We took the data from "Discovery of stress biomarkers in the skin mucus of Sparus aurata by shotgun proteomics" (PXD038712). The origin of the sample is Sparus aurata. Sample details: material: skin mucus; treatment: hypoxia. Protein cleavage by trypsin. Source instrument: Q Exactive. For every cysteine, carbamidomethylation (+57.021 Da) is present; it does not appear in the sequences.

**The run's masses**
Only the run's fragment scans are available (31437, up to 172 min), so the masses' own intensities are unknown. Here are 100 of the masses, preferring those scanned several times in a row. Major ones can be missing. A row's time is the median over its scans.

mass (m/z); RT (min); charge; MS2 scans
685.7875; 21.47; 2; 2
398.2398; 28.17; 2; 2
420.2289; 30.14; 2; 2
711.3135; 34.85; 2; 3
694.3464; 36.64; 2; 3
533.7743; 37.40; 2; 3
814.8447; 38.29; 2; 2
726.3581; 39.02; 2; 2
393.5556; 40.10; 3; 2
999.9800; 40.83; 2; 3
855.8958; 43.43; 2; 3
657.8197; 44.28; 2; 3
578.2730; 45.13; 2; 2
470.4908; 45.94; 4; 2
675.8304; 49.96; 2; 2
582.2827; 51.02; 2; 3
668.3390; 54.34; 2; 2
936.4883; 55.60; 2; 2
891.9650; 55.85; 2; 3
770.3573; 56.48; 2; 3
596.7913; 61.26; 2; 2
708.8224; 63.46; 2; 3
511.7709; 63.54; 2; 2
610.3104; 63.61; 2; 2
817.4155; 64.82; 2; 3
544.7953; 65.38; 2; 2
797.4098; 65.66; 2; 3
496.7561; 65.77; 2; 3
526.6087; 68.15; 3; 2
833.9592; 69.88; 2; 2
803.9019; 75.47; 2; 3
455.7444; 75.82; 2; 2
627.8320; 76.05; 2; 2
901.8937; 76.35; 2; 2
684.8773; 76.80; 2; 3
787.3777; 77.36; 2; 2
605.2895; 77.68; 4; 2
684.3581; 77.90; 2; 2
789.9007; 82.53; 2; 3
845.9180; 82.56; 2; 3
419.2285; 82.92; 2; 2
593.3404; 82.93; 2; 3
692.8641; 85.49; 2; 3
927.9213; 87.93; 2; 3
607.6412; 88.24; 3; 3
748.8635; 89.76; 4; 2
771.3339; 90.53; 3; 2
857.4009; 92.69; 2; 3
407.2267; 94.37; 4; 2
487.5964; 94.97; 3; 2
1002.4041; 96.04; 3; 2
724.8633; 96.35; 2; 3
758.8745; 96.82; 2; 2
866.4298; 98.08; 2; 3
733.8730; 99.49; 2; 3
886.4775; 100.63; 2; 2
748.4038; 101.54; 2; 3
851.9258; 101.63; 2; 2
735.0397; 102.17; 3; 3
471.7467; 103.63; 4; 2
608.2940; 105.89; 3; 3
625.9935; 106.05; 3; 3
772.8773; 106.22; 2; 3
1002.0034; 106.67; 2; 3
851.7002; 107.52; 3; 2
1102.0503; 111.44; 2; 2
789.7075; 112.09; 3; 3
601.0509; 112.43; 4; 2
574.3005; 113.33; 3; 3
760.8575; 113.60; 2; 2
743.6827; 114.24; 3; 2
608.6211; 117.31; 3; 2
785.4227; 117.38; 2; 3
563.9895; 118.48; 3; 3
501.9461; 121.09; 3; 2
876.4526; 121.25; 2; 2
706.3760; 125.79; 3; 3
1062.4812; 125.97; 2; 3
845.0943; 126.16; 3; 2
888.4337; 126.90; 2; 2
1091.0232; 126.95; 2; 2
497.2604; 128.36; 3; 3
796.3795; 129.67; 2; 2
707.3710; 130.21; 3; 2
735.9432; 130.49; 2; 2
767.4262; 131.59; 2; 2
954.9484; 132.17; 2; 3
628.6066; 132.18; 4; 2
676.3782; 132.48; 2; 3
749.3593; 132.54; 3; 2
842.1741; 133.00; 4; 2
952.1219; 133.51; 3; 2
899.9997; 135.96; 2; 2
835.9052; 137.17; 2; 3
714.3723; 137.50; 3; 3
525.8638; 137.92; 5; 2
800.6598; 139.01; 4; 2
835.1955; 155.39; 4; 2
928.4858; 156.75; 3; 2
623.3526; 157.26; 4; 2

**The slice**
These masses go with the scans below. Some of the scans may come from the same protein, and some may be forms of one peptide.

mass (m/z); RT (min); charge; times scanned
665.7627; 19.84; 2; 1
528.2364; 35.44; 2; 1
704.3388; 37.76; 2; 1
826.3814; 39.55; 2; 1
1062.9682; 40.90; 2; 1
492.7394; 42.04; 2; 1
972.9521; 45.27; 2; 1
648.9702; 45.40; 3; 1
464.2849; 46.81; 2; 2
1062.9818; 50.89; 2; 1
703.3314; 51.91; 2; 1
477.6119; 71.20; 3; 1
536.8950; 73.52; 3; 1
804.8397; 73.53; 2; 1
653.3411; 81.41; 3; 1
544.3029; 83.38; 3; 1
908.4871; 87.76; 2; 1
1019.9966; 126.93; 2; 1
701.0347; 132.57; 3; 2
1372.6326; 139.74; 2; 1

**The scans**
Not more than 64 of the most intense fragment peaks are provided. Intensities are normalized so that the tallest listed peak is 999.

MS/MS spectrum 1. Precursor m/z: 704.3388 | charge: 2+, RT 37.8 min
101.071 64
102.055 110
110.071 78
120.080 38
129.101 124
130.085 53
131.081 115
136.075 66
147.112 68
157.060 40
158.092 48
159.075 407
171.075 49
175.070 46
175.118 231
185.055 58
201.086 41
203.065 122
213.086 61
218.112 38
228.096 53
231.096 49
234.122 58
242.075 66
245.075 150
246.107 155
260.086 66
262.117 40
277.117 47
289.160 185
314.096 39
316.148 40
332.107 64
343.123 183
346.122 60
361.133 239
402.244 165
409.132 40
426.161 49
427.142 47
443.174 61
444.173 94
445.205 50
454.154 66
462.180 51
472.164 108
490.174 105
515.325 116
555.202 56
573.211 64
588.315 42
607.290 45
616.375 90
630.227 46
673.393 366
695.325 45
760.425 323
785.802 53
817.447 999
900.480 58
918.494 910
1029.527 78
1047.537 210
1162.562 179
Assignments:
- y8, 817.447
- y9, 918.494
- b2, 159.075
- y6, 673.393
- y7, 760.425
- b4, 361.133
- y1, 175.118
- y10, 1047.537
- y2, 289.160
- b4-H2O, 343.123
- y11, 1162.562
- y3, 402.244
- b3, 246.107
- internal DE, 245.075
- internal SD, 203.065
- y4, 515.325
- a2, 131.081
- immonium E, 102.055
- b5-H2O, 472.164
- b5, 490.174
- y5, 616.375
- y10-H2O, 1029.527
- internal GSD, 260.086
- internal GSD-H2O, 242.075
- b6-H2O, 573.211
- internal SDE, 332.107
- internal ET-H2O, 213.086
- internal DET, 346.122
- internal SD-H2O, 185.055
- y9-H2O, 900.480
- b3-H2O, 228.096
- a5, 462.180
- internal ET, 231.096
- y1-NH3, 158.092
- b7-H2O, 630.227
- internal SD-CO, 175.070
- precursor-H2O²⁺, 695.325
- internal SDE-H2O, 314.096
- a3, 218.112
Sequence: TGSDETGSGTLLNR, 99%

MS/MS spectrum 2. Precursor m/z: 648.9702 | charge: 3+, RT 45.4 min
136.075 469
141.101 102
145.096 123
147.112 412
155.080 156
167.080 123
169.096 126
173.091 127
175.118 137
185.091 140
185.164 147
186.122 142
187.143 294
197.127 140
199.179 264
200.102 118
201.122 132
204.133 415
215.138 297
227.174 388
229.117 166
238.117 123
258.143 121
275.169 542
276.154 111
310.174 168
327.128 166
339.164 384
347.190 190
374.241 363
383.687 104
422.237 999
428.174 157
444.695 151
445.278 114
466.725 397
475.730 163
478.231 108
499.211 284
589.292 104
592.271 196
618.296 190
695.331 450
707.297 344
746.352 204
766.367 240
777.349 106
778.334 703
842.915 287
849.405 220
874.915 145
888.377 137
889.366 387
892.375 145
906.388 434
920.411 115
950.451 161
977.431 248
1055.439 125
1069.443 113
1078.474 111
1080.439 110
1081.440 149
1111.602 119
Assignments:
- y7, 778.334
- b7, 695.331
- y8, 906.388
- y1, 147.112
- y8-NH3, 889.366
- y6, 707.297
- b5, 499.211
- y9, 977.431
- b8, 766.367
- b9-H2O, 849.405
- y5, 592.271
- y3, 347.190
- internal PND, 327.128
- b10-H2O, 950.451
- internal PNDT, 428.174
- y8-H2O²⁺, 444.695
- y8-H2O, 888.377
- b2, 169.096
- y2-H2O, 258.143
- y10, 1078.474
- y2, 276.154
- y4, 478.231
- a2, 141.101
Sequence: APNDTPVATTAQADNMAEK, 99%

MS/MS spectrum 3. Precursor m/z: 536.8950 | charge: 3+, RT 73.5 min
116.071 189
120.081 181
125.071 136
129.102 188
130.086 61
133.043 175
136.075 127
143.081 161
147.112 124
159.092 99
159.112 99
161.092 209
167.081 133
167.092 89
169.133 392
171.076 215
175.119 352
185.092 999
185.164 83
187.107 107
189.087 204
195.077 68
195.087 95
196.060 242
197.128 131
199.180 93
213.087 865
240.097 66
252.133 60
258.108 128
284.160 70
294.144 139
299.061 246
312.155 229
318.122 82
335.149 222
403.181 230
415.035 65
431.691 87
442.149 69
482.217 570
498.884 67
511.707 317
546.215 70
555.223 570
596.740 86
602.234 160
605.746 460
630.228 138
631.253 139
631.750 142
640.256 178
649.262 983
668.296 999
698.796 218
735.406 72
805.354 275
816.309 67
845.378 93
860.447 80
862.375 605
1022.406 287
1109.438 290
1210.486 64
Assignments:
- y4, 668.296
- a2, 185.092
- y10²⁺, 649.262
- b2, 213.087
- y6, 862.375
- y3, 482.217
- y8²⁺, 555.223
- y9²⁺, 605.746
- internal PV-CO, 169.133
- y1, 175.119
- y7²⁺, 511.707
- y8, 1109.438
- y7, 1022.406
- y5, 805.354
- y5²⁺, 403.181
- b3, 312.155
- y2, 335.149
- y11²⁺, 698.796
- internal ST-H2O, 171.076
- internal ST-CO, 161.092
- internal ST, 189.087
- immonium F, 120.081
- y10-H2O²⁺, 640.256
- immonium C(cam), 133.043
- b3-H2O, 294.144
- internal PV, 197.128
- internal VS, 187.107
- immonium W, 159.092
- internal VS-CO, 159.112
- internal GH, 195.087
- internal GH-CO, 167.092
- y6²⁺, 431.691
- y9-H2O²⁺, 596.740
- y2-NH3, 318.122
- y8-H2O²⁺, 546.215
- a3, 284.160
- internal SCGH, 442.149
- b2-H2O, 195.077
- y9, 1210.486
Sequence: DPVSTSCGHWFCR, 99%

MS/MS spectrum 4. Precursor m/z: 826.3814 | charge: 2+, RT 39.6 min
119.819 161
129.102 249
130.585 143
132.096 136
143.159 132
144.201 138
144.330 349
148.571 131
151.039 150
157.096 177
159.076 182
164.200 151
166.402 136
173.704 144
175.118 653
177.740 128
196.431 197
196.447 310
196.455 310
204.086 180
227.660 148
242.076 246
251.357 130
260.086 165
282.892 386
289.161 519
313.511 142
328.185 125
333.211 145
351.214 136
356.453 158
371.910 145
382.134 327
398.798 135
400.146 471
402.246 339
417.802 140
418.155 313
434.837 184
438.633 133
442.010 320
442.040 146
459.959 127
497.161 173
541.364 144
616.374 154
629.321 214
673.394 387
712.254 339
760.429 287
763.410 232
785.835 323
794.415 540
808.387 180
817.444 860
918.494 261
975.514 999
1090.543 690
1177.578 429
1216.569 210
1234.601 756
Assignments:
- y10, 975.514
- y8, 817.444
- y13, 1234.601
- y11, 1090.543
- y1, 175.118
- y2, 289.161
- b5-H2O, 400.146
- y12, 1177.578
- y6, 673.394
- y3, 402.246
- b5, 418.155
- y7, 760.429
- y9, 918.494
- b3-H2O, 242.076
- internal GT, 159.076
- b3, 260.086
- y5, 616.374
Sequence: GSDGTGSDGTGSGTLLNR, 99%

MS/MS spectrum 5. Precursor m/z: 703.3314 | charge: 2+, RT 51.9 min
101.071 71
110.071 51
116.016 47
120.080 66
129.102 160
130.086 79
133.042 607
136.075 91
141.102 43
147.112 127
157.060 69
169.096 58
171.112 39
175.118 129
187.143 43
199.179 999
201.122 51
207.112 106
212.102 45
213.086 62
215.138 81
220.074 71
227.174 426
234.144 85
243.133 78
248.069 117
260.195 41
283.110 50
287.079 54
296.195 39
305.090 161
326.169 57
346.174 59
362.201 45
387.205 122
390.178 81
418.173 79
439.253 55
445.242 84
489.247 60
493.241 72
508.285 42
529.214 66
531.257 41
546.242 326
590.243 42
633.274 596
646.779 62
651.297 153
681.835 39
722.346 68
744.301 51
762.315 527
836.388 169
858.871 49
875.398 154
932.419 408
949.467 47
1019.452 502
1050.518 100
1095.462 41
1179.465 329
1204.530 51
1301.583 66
Assignments:
- a2, 199.179
- immonium C(cam), 133.042
- y5, 633.274
- y6, 762.315
- y9, 1019.452
- b2, 227.174
- y8, 932.419
- y4, 546.242
- internal CSG, 305.090
- y7, 875.398
- y1, 175.118
- b3, 387.205
- internal CS, 248.069
- internal LE-CO, 215.138
- internal LCSG, 418.173
- internal LE, 243.133
- internal CS-CO, 220.074
- y4-NH3, 529.214
- internal CSG-H2O, 287.079
- y6-H2O, 744.301
- internal PN, 212.102
- y10²⁺, 590.243
- b5, 531.257
- internal GL, 171.112
Sequence: LLCSGLESPNCR, 99%

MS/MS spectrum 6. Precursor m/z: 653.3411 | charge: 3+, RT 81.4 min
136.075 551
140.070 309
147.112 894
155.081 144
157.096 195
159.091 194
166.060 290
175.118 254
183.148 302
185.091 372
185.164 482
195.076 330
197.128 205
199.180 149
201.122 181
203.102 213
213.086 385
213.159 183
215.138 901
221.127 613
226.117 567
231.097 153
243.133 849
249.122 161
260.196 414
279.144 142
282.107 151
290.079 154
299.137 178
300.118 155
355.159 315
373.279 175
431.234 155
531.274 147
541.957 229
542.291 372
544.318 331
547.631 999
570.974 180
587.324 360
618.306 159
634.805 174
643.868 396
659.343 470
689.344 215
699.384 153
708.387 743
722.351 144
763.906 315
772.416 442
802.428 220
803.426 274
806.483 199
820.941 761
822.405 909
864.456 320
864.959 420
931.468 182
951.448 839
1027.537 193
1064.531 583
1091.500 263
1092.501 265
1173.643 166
Assignments:
- y14³⁺, 547.631
- y1, 147.112
- y14²⁺, 820.941
- y12²⁺, 708.387
- y13²⁺, 772.416
- y15²⁺ iso1, 864.959
- y2, 260.196
- y11²⁺, 643.868
- b2-H2O, 213.086
- y10²⁺, 587.324
- y15²⁺, 864.456
- internal PQE, 355.159
- y13-NH3²⁺, 763.906
- a2, 203.102
- y3, 373.279
- y10, 1173.643
- b3-H2O, 300.118
- y12-H2O²⁺, 699.384
- b2, 231.097
Sequence: ETSPQELTEADREVLLK, 99%

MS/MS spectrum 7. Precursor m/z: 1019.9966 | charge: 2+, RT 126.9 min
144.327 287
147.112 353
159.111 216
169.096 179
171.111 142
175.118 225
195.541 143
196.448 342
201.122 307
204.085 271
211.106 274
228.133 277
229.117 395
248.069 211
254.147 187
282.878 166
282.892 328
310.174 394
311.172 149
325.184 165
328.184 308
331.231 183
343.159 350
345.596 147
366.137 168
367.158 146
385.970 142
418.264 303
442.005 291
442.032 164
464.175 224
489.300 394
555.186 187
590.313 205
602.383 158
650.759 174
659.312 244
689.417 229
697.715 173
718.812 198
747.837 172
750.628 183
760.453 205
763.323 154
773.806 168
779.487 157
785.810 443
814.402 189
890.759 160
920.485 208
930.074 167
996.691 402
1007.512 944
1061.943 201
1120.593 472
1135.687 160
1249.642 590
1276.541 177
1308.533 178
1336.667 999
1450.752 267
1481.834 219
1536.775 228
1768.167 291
Assignments:
- y13, 1336.667
- y10, 1007.512
- y12, 1249.642
- y11, 1120.593
- y5, 489.300
- y1, 147.112
- b3, 343.159
- y4, 418.264
- b2, 228.133
- b2-NH3, 211.106
- y7, 689.417
- y15, 1536.775
- y9, 920.485
- y8, 760.453
- y3, 331.231
- y6, 602.383
Sequence: LNDCSLSEISCASLASALK, 99%

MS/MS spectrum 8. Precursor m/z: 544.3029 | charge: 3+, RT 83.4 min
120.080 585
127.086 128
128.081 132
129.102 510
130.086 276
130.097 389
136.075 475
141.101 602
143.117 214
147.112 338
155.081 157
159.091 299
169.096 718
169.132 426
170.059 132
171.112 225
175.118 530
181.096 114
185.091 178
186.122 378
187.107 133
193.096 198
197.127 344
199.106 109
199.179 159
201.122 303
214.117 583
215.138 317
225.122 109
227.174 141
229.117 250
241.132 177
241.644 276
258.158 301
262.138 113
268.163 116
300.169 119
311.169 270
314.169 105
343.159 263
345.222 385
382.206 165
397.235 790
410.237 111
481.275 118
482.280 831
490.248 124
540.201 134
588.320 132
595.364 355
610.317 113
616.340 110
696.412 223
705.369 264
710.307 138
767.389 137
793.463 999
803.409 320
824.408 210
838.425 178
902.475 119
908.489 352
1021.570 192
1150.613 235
Assignments: -
Sequence: unknown

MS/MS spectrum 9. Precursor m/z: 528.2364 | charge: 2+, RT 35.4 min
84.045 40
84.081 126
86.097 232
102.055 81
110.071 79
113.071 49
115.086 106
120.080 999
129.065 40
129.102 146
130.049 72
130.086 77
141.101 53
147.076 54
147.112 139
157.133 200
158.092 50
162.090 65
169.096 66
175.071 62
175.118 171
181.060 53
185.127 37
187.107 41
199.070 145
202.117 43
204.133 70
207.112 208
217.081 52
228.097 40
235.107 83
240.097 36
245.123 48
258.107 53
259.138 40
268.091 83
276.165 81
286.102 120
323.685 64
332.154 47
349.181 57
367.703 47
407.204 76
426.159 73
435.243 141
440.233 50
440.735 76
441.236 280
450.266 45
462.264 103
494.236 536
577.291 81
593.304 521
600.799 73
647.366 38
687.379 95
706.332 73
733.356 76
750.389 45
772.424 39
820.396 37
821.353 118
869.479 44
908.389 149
Assignments:
- immonium F, 120.080
- immonium L/I, 86.097
- a2, 207.112
- y1, 175.118
- y8, 908.389
- y7, 821.353
- y4, 462.264
- b2, 235.107
- y5, 577.291
- immonium E, 102.055
- y6, 706.332
- y3, 349.181
- y1-NH3, 158.092
- y2-NH3, 245.123
- y3-NH3, 332.154
- immonium E-H2O, 84.045
Sequence: FSDEDLSSR, 99%

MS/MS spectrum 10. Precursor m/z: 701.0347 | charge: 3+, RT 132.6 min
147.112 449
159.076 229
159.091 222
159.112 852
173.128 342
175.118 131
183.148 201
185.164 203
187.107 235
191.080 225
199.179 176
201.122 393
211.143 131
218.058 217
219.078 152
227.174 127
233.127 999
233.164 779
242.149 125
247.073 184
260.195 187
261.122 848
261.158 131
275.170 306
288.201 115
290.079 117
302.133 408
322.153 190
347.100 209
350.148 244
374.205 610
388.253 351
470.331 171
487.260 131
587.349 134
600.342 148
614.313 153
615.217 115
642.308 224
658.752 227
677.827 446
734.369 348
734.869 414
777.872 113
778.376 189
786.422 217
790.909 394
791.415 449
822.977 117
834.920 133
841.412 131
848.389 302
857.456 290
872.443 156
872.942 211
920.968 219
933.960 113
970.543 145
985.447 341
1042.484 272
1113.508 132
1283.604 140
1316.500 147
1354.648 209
Assignments:
- a2, 233.164
- internal IPY, 374.205
- y1, 147.112
- y15²⁺ iso1, 791.415
- y13²⁺, 677.827
- y14²⁺ iso1, 734.869
- y15²⁺, 790.909
- y2-NH3, 201.122
- y4, 388.253
- y14²⁺, 734.369
- y9, 985.447
- y3, 275.170
- y8, 848.389
- y12²⁺, 642.308
- y17²⁺, 920.968
- y16²⁺ iso1, 872.942
- y13, 1354.648
- y16²⁺, 872.443
- y6-NH3, 614.313
- y12, 1283.604
- y10, 1113.508
- b2, 261.158
- internal IAG, 242.149
- b17-NH3²⁺, 933.960
Sequence: FIPYLIAGIQHGCQDIGAK, 99%

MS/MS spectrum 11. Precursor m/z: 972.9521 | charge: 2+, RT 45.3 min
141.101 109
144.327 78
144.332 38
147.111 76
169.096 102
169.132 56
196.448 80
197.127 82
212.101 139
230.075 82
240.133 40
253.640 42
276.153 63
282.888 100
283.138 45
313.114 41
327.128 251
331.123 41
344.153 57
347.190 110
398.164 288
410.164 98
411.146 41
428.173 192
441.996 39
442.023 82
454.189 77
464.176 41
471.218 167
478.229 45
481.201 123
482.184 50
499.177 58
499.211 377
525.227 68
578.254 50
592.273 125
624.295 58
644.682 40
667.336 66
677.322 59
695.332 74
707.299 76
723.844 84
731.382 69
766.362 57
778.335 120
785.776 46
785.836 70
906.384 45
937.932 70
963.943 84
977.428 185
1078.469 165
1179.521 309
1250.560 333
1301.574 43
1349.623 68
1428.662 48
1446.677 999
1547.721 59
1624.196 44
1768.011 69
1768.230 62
Same neutral mass as scan 2, at another charge and at about the same time. The peaks in common include that scan's y3, y4, y5, y6, y7, y8, y9 and y10.
Assignments:
- y14, 1446.677
- b5, 499.211
- y12, 1250.560
- y11, 1179.521
- b4, 398.164
- internal PND, 327.128
- internal PNDT, 428.173
- y9, 977.428
- a5, 471.218
- y10, 1078.469
- internal PN, 212.101
- y5, 592.273
- b5-H2O, 481.201
- y7, 778.335
- y3, 347.190
- a2, 141.101
- b2, 169.096
- y14²⁺, 723.844
- precursor-H2O²⁺, 963.943
- internal PV, 197.127
- internal ND, 230.075
- y6, 707.299
- y1, 147.111
- b7, 695.332
- y13, 1349.623
- internal PNDTP, 525.227
- a7, 667.336
- y2, 276.153
- b7-H2O, 677.322
- y15, 1547.721
- internal PNDTPV, 624.295
- b8, 766.362
- internal PV-CO, 169.132
- b6-H2O, 578.254
- b5-NH3, 482.184
- y14-H2O, 1428.662
- y4, 478.229
- b3, 283.138
- y8, 906.384
- internal NDT-H2O, 313.114
- internal NDT, 331.123
Sequence: APNDTPVATTAQADNMAEK, 99%

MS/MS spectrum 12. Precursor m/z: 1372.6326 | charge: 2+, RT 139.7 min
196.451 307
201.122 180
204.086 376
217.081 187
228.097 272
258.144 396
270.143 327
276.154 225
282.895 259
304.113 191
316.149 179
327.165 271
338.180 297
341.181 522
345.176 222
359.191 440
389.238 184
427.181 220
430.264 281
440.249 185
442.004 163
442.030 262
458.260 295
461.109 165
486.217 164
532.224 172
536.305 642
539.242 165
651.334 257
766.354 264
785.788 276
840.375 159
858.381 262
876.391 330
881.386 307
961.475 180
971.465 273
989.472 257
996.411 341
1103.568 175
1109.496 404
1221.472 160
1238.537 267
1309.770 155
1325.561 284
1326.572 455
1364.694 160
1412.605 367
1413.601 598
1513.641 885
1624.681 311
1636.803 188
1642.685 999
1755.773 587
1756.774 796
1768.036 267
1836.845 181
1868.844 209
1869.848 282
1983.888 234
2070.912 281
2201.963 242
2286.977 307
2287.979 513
Assignments:
- y14, 1642.685
- y13, 1513.641
- y15 iso1, 1756.774
- y4, 536.305
- y12 iso1, 1413.601
- y15, 1755.773
- b4-H2O, 341.181
- y20 iso1, 2287.979
- y11 iso1, 1326.572
- b4, 359.191
- y9, 1109.496
- y2-H2O, 258.144
- y12, 1412.605
- y8, 996.411
- b9, 876.391
- b3-H2O, 270.143
- y14-H2O, 1624.681
- y20, 2286.977
- y7, 881.386
- b5, 458.260
- y11, 1325.561
- y16 iso1, 1869.848
- a5, 430.264
- y18, 2070.912
- b10-H2O, 971.465
- y10, 1238.537
- y6, 766.354
- b9-H2O, 858.381
- y5, 651.334
- b10, 989.472
- y17, 1983.888
- y2, 276.154
- internal SSAV, 345.176
- y16, 1868.844
- internal SES, 304.113
- internal SE, 217.081
- b5-H2O, 440.249
- y3, 389.238
- b2, 201.122
- a10, 961.475
- internal VSE, 316.149
- internal DDDD, 461.109
Sequence: LSSAVSESDLLETSSELDDDDFIEK, 99%

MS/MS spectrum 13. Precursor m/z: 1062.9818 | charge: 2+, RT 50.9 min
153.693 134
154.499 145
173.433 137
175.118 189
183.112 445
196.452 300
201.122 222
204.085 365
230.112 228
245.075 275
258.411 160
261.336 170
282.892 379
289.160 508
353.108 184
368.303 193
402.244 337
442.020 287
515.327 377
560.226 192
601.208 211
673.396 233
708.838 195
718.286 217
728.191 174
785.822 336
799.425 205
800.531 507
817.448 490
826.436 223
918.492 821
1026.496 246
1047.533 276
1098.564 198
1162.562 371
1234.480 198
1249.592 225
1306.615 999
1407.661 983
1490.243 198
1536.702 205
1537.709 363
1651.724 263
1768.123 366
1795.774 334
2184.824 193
Against scan 1, this peptide measures about 717.29 Da heavier. The peaks in common include that scan's y2, y3, y4, y6, y8, y9, y10 and y11.
Assignments:
- y13, 1306.615
- y14, 1407.661
- y9, 918.492
- y2, 289.160
- y8, 817.448
- b2-H2O, 183.112
- y4, 515.327
- y11, 1162.562
- y15 iso1, 1537.709
- y3, 402.244
- y18, 1795.774
- y10, 1047.533
- internal DE, 245.075
- y16, 1651.724
- y6, 673.396
- y12, 1249.592
- b2, 201.122
- b7, 718.286
- y15, 1536.702
- y1, 175.118
Sequence: VTEGSDETGSDETGSGTLLNR, 99%

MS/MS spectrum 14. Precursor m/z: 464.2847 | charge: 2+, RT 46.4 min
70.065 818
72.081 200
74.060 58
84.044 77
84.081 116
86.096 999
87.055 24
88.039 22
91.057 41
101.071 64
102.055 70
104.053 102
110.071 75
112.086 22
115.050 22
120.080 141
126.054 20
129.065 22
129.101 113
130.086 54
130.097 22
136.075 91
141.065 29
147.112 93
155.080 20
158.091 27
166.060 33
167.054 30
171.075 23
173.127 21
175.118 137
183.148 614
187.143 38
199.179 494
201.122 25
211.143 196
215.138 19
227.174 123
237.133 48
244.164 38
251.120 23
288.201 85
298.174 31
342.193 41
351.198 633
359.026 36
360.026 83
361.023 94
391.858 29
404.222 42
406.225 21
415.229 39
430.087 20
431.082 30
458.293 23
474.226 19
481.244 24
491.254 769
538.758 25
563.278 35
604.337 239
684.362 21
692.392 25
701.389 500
Assignments:
- immonium L/I, 86.096
- immonium P, 70.065
- y4, 491.254
- y6²⁺, 351.198
- internal LP-CO, 183.148
- y6, 701.389
- a2, 199.179
- y5, 604.337
- internal LP, 211.143
- y1, 175.118
- b2, 227.174
- immonium Q-NH3, 84.044
- immonium Q, 101.071
- immonium T, 74.060
- y3, 404.222
- y6-H2O²⁺, 342.193
- internal PIS, 298.174
- y1-NH3, 158.091
- internal IS, 201.122
- immonium R-NH3, 112.086
- y6-NH3, 684.362
- internal IS-CO, 173.127
- y4-NH3, 474.226
Sequence: LLPISTQR, 99%

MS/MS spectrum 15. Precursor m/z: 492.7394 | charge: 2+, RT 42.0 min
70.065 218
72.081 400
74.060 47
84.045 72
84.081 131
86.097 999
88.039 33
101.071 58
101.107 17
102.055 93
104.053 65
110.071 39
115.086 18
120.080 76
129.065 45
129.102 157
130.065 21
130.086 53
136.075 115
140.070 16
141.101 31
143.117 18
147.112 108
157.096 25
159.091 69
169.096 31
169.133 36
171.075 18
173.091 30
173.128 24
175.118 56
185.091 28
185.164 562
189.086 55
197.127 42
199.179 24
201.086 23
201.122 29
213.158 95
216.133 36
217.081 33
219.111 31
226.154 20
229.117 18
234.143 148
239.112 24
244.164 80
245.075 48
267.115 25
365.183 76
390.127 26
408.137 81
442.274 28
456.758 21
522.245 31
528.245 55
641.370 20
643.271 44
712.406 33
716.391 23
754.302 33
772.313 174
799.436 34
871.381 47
Assignments:
- immonium L/I, 86.097
- a2, 185.164
- immonium V, 72.081
- y6, 772.313
- y1-H2O, 129.102
- y2, 234.143
- immonium K-NH3, 84.081
- immonium Y, 136.075
- y1, 147.112
- b2, 213.158
- immonium E, 102.055
- internal EDY, 408.137
- y3, 365.183
- immonium E-H2O, 84.045
- immonium M, 104.053
- y4, 528.245
- y1-NH3, 130.086
- internal ED, 245.075
- y7, 871.381
- y5, 643.271
- y2-H2O, 216.133
- y6-H2O, 754.302
- immonium D, 88.039
- internal ED-CO, 217.081
- internal VE-CO, 201.122
- internal EDY-H2O, 390.127
- internal VE, 229.117
- immonium K, 101.107
Sequence: LVEDYMSK, 99%

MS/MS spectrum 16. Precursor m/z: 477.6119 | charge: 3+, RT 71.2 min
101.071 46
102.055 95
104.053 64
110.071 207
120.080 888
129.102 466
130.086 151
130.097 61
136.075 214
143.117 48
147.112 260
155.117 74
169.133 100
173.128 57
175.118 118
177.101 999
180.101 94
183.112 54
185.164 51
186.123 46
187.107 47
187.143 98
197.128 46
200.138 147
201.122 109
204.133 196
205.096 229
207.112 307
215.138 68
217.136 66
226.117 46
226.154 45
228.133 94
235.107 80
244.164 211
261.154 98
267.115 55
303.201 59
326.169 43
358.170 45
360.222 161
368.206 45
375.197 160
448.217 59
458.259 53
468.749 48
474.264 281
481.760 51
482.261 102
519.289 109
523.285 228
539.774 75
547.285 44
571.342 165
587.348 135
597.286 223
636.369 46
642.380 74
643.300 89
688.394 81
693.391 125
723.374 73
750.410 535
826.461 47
Assignments:
- y1-H2O, 129.102
- y4, 474.264
- y1, 147.112
- b5, 571.342
- y3, 375.197
- y1-NH3, 130.086
- y5, 587.348
- y2, 261.154
- immonium E, 102.055
- y6, 688.394
- b6, 642.380
- b4, 458.259
- b8-H2O, 826.461
- y3-NH3, 358.170
Sequence: KLESIATTLVNNK, 99%
Probable second peptide in the scan: GFGGIYGVGK, 2+, precursor 477.76. Ions: y2 204.133, b2 205.096, y3 303.201, y4 360.222, y5 523.285, y6 636.369, y7 693.391, y8 750.410

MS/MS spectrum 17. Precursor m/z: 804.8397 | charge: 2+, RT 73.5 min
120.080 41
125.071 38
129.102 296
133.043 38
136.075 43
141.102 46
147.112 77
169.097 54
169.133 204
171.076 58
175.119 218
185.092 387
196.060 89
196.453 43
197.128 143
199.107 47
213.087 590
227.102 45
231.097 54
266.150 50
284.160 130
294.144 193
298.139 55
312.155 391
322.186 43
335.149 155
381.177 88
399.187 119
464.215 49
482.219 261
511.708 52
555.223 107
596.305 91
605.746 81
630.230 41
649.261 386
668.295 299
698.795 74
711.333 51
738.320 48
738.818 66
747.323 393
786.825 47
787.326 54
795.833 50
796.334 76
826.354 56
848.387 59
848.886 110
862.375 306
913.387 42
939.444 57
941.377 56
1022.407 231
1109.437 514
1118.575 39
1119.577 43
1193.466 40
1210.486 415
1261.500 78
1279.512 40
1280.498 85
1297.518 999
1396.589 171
Same neutral mass as scan 3, in a different charge state and at about the same time. Shared peaks include that scan's y7, y7²⁺, y8, y8²⁺, y9, y9²⁺, y10²⁺ and y11²⁺.
Assignments:
- y10, 1297.518
- b2, 213.087
- y8, 1109.437
- y9, 1210.486
- y12²⁺, 747.323
- b3, 312.155
- a2, 185.092
- y10²⁺, 649.261
- y6, 862.375
- y4, 668.295
- y3, 482.219
- y7, 1022.407
- y1, 175.119
- internal PV-CO, 169.133
- b3-H2O, 294.144
- y11, 1396.589
- y2, 335.149
- internal PV, 197.128
- a3, 284.160
- b4, 399.187
- y8²⁺, 555.223
- b4-H2O, 381.177
- y10-NH3, 1280.498
- y9²⁺, 605.746
- precursor-H2O²⁺ iso1, 796.334
- y11²⁺, 698.795
- y12-H2O²⁺ iso1, 738.818
- b9, 941.377
- y7²⁺, 511.708
- precursor-H2O²⁺, 795.833
- y12-H2O²⁺, 738.320
- a9, 913.387
- immonium F, 120.080
- y9-NH3, 1193.466
- y10-H2O, 1279.512
- immonium C(cam), 133.043
Sequence: DPVSTSCGHWFCR, 99%

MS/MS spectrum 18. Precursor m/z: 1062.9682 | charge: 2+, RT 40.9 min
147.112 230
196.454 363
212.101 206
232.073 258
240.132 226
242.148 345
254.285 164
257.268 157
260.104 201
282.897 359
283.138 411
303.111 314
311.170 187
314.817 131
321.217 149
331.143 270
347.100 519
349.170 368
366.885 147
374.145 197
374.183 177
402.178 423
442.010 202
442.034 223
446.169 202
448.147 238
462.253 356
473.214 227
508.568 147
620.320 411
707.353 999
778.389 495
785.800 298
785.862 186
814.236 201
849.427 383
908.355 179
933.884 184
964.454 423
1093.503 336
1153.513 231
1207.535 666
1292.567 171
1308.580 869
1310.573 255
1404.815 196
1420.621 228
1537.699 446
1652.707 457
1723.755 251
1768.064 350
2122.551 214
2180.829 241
Assignments:
- y7, 707.353
- y13, 1308.580
- y12, 1207.535
- internal CAD, 347.100
- y8, 778.389
- y16, 1652.707
- y15, 1537.699
- b4, 402.178
- y10, 964.454
- y6, 620.320
- y9, 849.427
- y3, 349.170
- y4, 462.253
- b3, 242.148
- y11, 1093.503
- internal AVC, 331.143
- internal CA, 232.073
- y17, 1723.755
- internal CADT, 448.147
- y1, 147.112
- b5, 473.214
- internal VCAD, 446.169
- internal VC, 260.104
- y18-NH3²⁺, 933.884
- a4, 374.183
Sequence: AAVCADTQTNEDAASGTLSDK, 99%

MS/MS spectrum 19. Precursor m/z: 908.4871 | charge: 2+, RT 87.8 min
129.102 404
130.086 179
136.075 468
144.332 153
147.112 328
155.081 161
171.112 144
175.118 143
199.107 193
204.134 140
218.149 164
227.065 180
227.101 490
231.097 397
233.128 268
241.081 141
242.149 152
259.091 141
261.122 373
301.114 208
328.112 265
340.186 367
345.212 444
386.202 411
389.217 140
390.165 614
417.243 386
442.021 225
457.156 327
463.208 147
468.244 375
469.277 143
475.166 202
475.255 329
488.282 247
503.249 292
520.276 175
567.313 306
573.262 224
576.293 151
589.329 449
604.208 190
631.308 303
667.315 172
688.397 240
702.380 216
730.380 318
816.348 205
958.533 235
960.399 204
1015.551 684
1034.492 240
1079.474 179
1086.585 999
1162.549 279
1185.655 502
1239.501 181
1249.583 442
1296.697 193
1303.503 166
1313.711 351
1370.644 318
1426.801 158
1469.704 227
Assignments:
- y12, 1086.585
- y11, 1015.551
- b3, 390.165
- y13, 1185.655
- internal PE, 227.101
- immonium Y, 136.075
- y6, 589.329
- y1-H2O, 129.102
- y4, 417.243
- internal PELQ, 468.244
- b2, 261.122
- internal PEL, 340.186
- y14, 1313.711
- a4, 475.255
- y1, 147.112
- b6, 730.380
- internal PELQV, 567.313
- b5, 631.308
- b4, 503.249
- a2, 233.128
- y5, 488.282
- y7, 688.397
- y10, 958.533
- a6, 702.380
- internal PE-CO, 199.107
- y14-NH3, 1296.697
- y1-NH3, 130.086
- y2, 218.149
- y15, 1426.801
- internal LQ, 242.149
- internal VA, 171.112
Sequence: YPELQVAGGNVVTAAQAK, 99%

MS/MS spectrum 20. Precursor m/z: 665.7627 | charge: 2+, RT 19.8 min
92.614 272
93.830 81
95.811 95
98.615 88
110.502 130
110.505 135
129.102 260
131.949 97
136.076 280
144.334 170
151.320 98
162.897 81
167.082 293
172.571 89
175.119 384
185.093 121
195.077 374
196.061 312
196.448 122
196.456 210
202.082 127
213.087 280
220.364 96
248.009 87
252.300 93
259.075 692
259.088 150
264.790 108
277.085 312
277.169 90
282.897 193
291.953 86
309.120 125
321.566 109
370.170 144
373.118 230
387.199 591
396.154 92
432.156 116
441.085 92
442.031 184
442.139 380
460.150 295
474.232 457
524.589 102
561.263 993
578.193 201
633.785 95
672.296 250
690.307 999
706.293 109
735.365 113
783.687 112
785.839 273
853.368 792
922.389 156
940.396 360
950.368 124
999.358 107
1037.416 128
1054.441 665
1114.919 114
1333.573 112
Assignments:
- y6, 690.307
- y5, 561.263
- y7, 853.368
- b2-H2O, 259.075
- y9, 1054.441
- y3, 387.199
- y4, 474.232
- y1, 175.119
- y8, 940.396
- b2, 277.085
- b4-H2O, 460.150
- internal SP-H2O, 167.082
- immonium Y, 136.076
- b2-CH4SO, 213.087
- y6-H2O, 672.296
- b3-H2O, 373.118
- y8-H2O, 922.389
- y3-NH3, 370.170
- y9-NH3, 1037.416
- internal NS, 202.082
- internal SP, 185.093
Sequence: EM(+15.99)NSYESSPDR, 99%

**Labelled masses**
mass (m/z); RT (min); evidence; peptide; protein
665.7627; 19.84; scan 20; EM(+15.99)NSYESSPDR; NACHT domain-containing protein (A0A671W4P2)
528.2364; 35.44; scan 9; FSDEDLSSR; NACHT domain-containing protein (A0A671W4P2)
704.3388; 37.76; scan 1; TGSDETGSGTLLNR; a variant or close relative of NACHT domain-containing protein (A0A671W4P2)
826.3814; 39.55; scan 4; GSDGTGSDGTGSGTLLNR; NACHT domain-containing protein (A0A671W4P2)
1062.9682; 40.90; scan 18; AAVCADTQTNEDAASGTLSDK; Beta/gamma crystallin 'Greek key' domain-containing protein (A0A671WJC7)
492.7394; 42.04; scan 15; LVEDYMSK; Alcohol dehydrogenase class-3 (P79896)
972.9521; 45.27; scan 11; APNDTPVATTAQADNMAEK; Beta/gamma crystallin 'Greek key' domain-containing protein (A0A671WJC7)
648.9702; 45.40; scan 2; APNDTPVATTAQADNMAEK; Beta/gamma crystallin 'Greek key' domain-containing protein (A0A671WJC7)
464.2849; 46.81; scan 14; LLPISTQR; Beta/gamma crystallin 'Greek key' domain-containing protein (A0A671WJC7)
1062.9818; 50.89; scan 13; VTEGSDETGSDETGSGTLLNR; a variant or close relative of NACHT domain-containing protein (A0A671W4P2)
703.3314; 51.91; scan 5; LLCSGLESPNCR; a variant or close relative of NACHT domain-containing protein (A0A671W4P2)
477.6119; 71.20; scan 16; KLESIATTLVNNK; ANKFY1
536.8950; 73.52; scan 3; DPVSTSCGHWFCR; NACHT domain-containing protein (A0A671W4P2)
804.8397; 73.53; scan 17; DPVSTSCGHWFCR; NACHT domain-containing protein (A0A671W4P2)
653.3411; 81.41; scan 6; ETSPQELTEADREVLLK; NACHT domain-containing protein (A0A671W4P2)
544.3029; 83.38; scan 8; unlabelled; -
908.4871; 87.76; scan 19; YPELQVAGGNVVTAAQAK; IMPDH
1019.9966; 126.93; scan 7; LNDCSLSEISCASLASALK; a variant or close relative of NACHT domain-containing protein (A0A671W4P2)
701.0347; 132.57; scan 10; FIPYLIAGIQHGCQDIGAK; IMPDH
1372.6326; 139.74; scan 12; LSSAVSESDLLETSSELDDDDFIEK; Beta/gamma crystallin 'Greek key' domain-containing protein (A0A671WJC7)

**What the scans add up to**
- Scans 1, 3, 4, 5, 6, 7, 9, 13, 17 and 20: 9 peptides of NACHT domain-containing protein (A0A671W4P2) or of its close relatives.
- Scans 2, 11, 12, 14 and 18: 4 peptides of Beta/gamma crystallin 'Greek key' domain-containing protein (A0A671WJC7). These scans cover residues 434-454, 535-553, 699-706 and 751-775 of its 1578 residues.
- Scans 10 and 19: 2 peptides of Inosine-5'-monophosphate dehydrogenase (IMPDH, A0A671VQF1). These scans cover residues 392-409 and 554-572 of its 612 residues.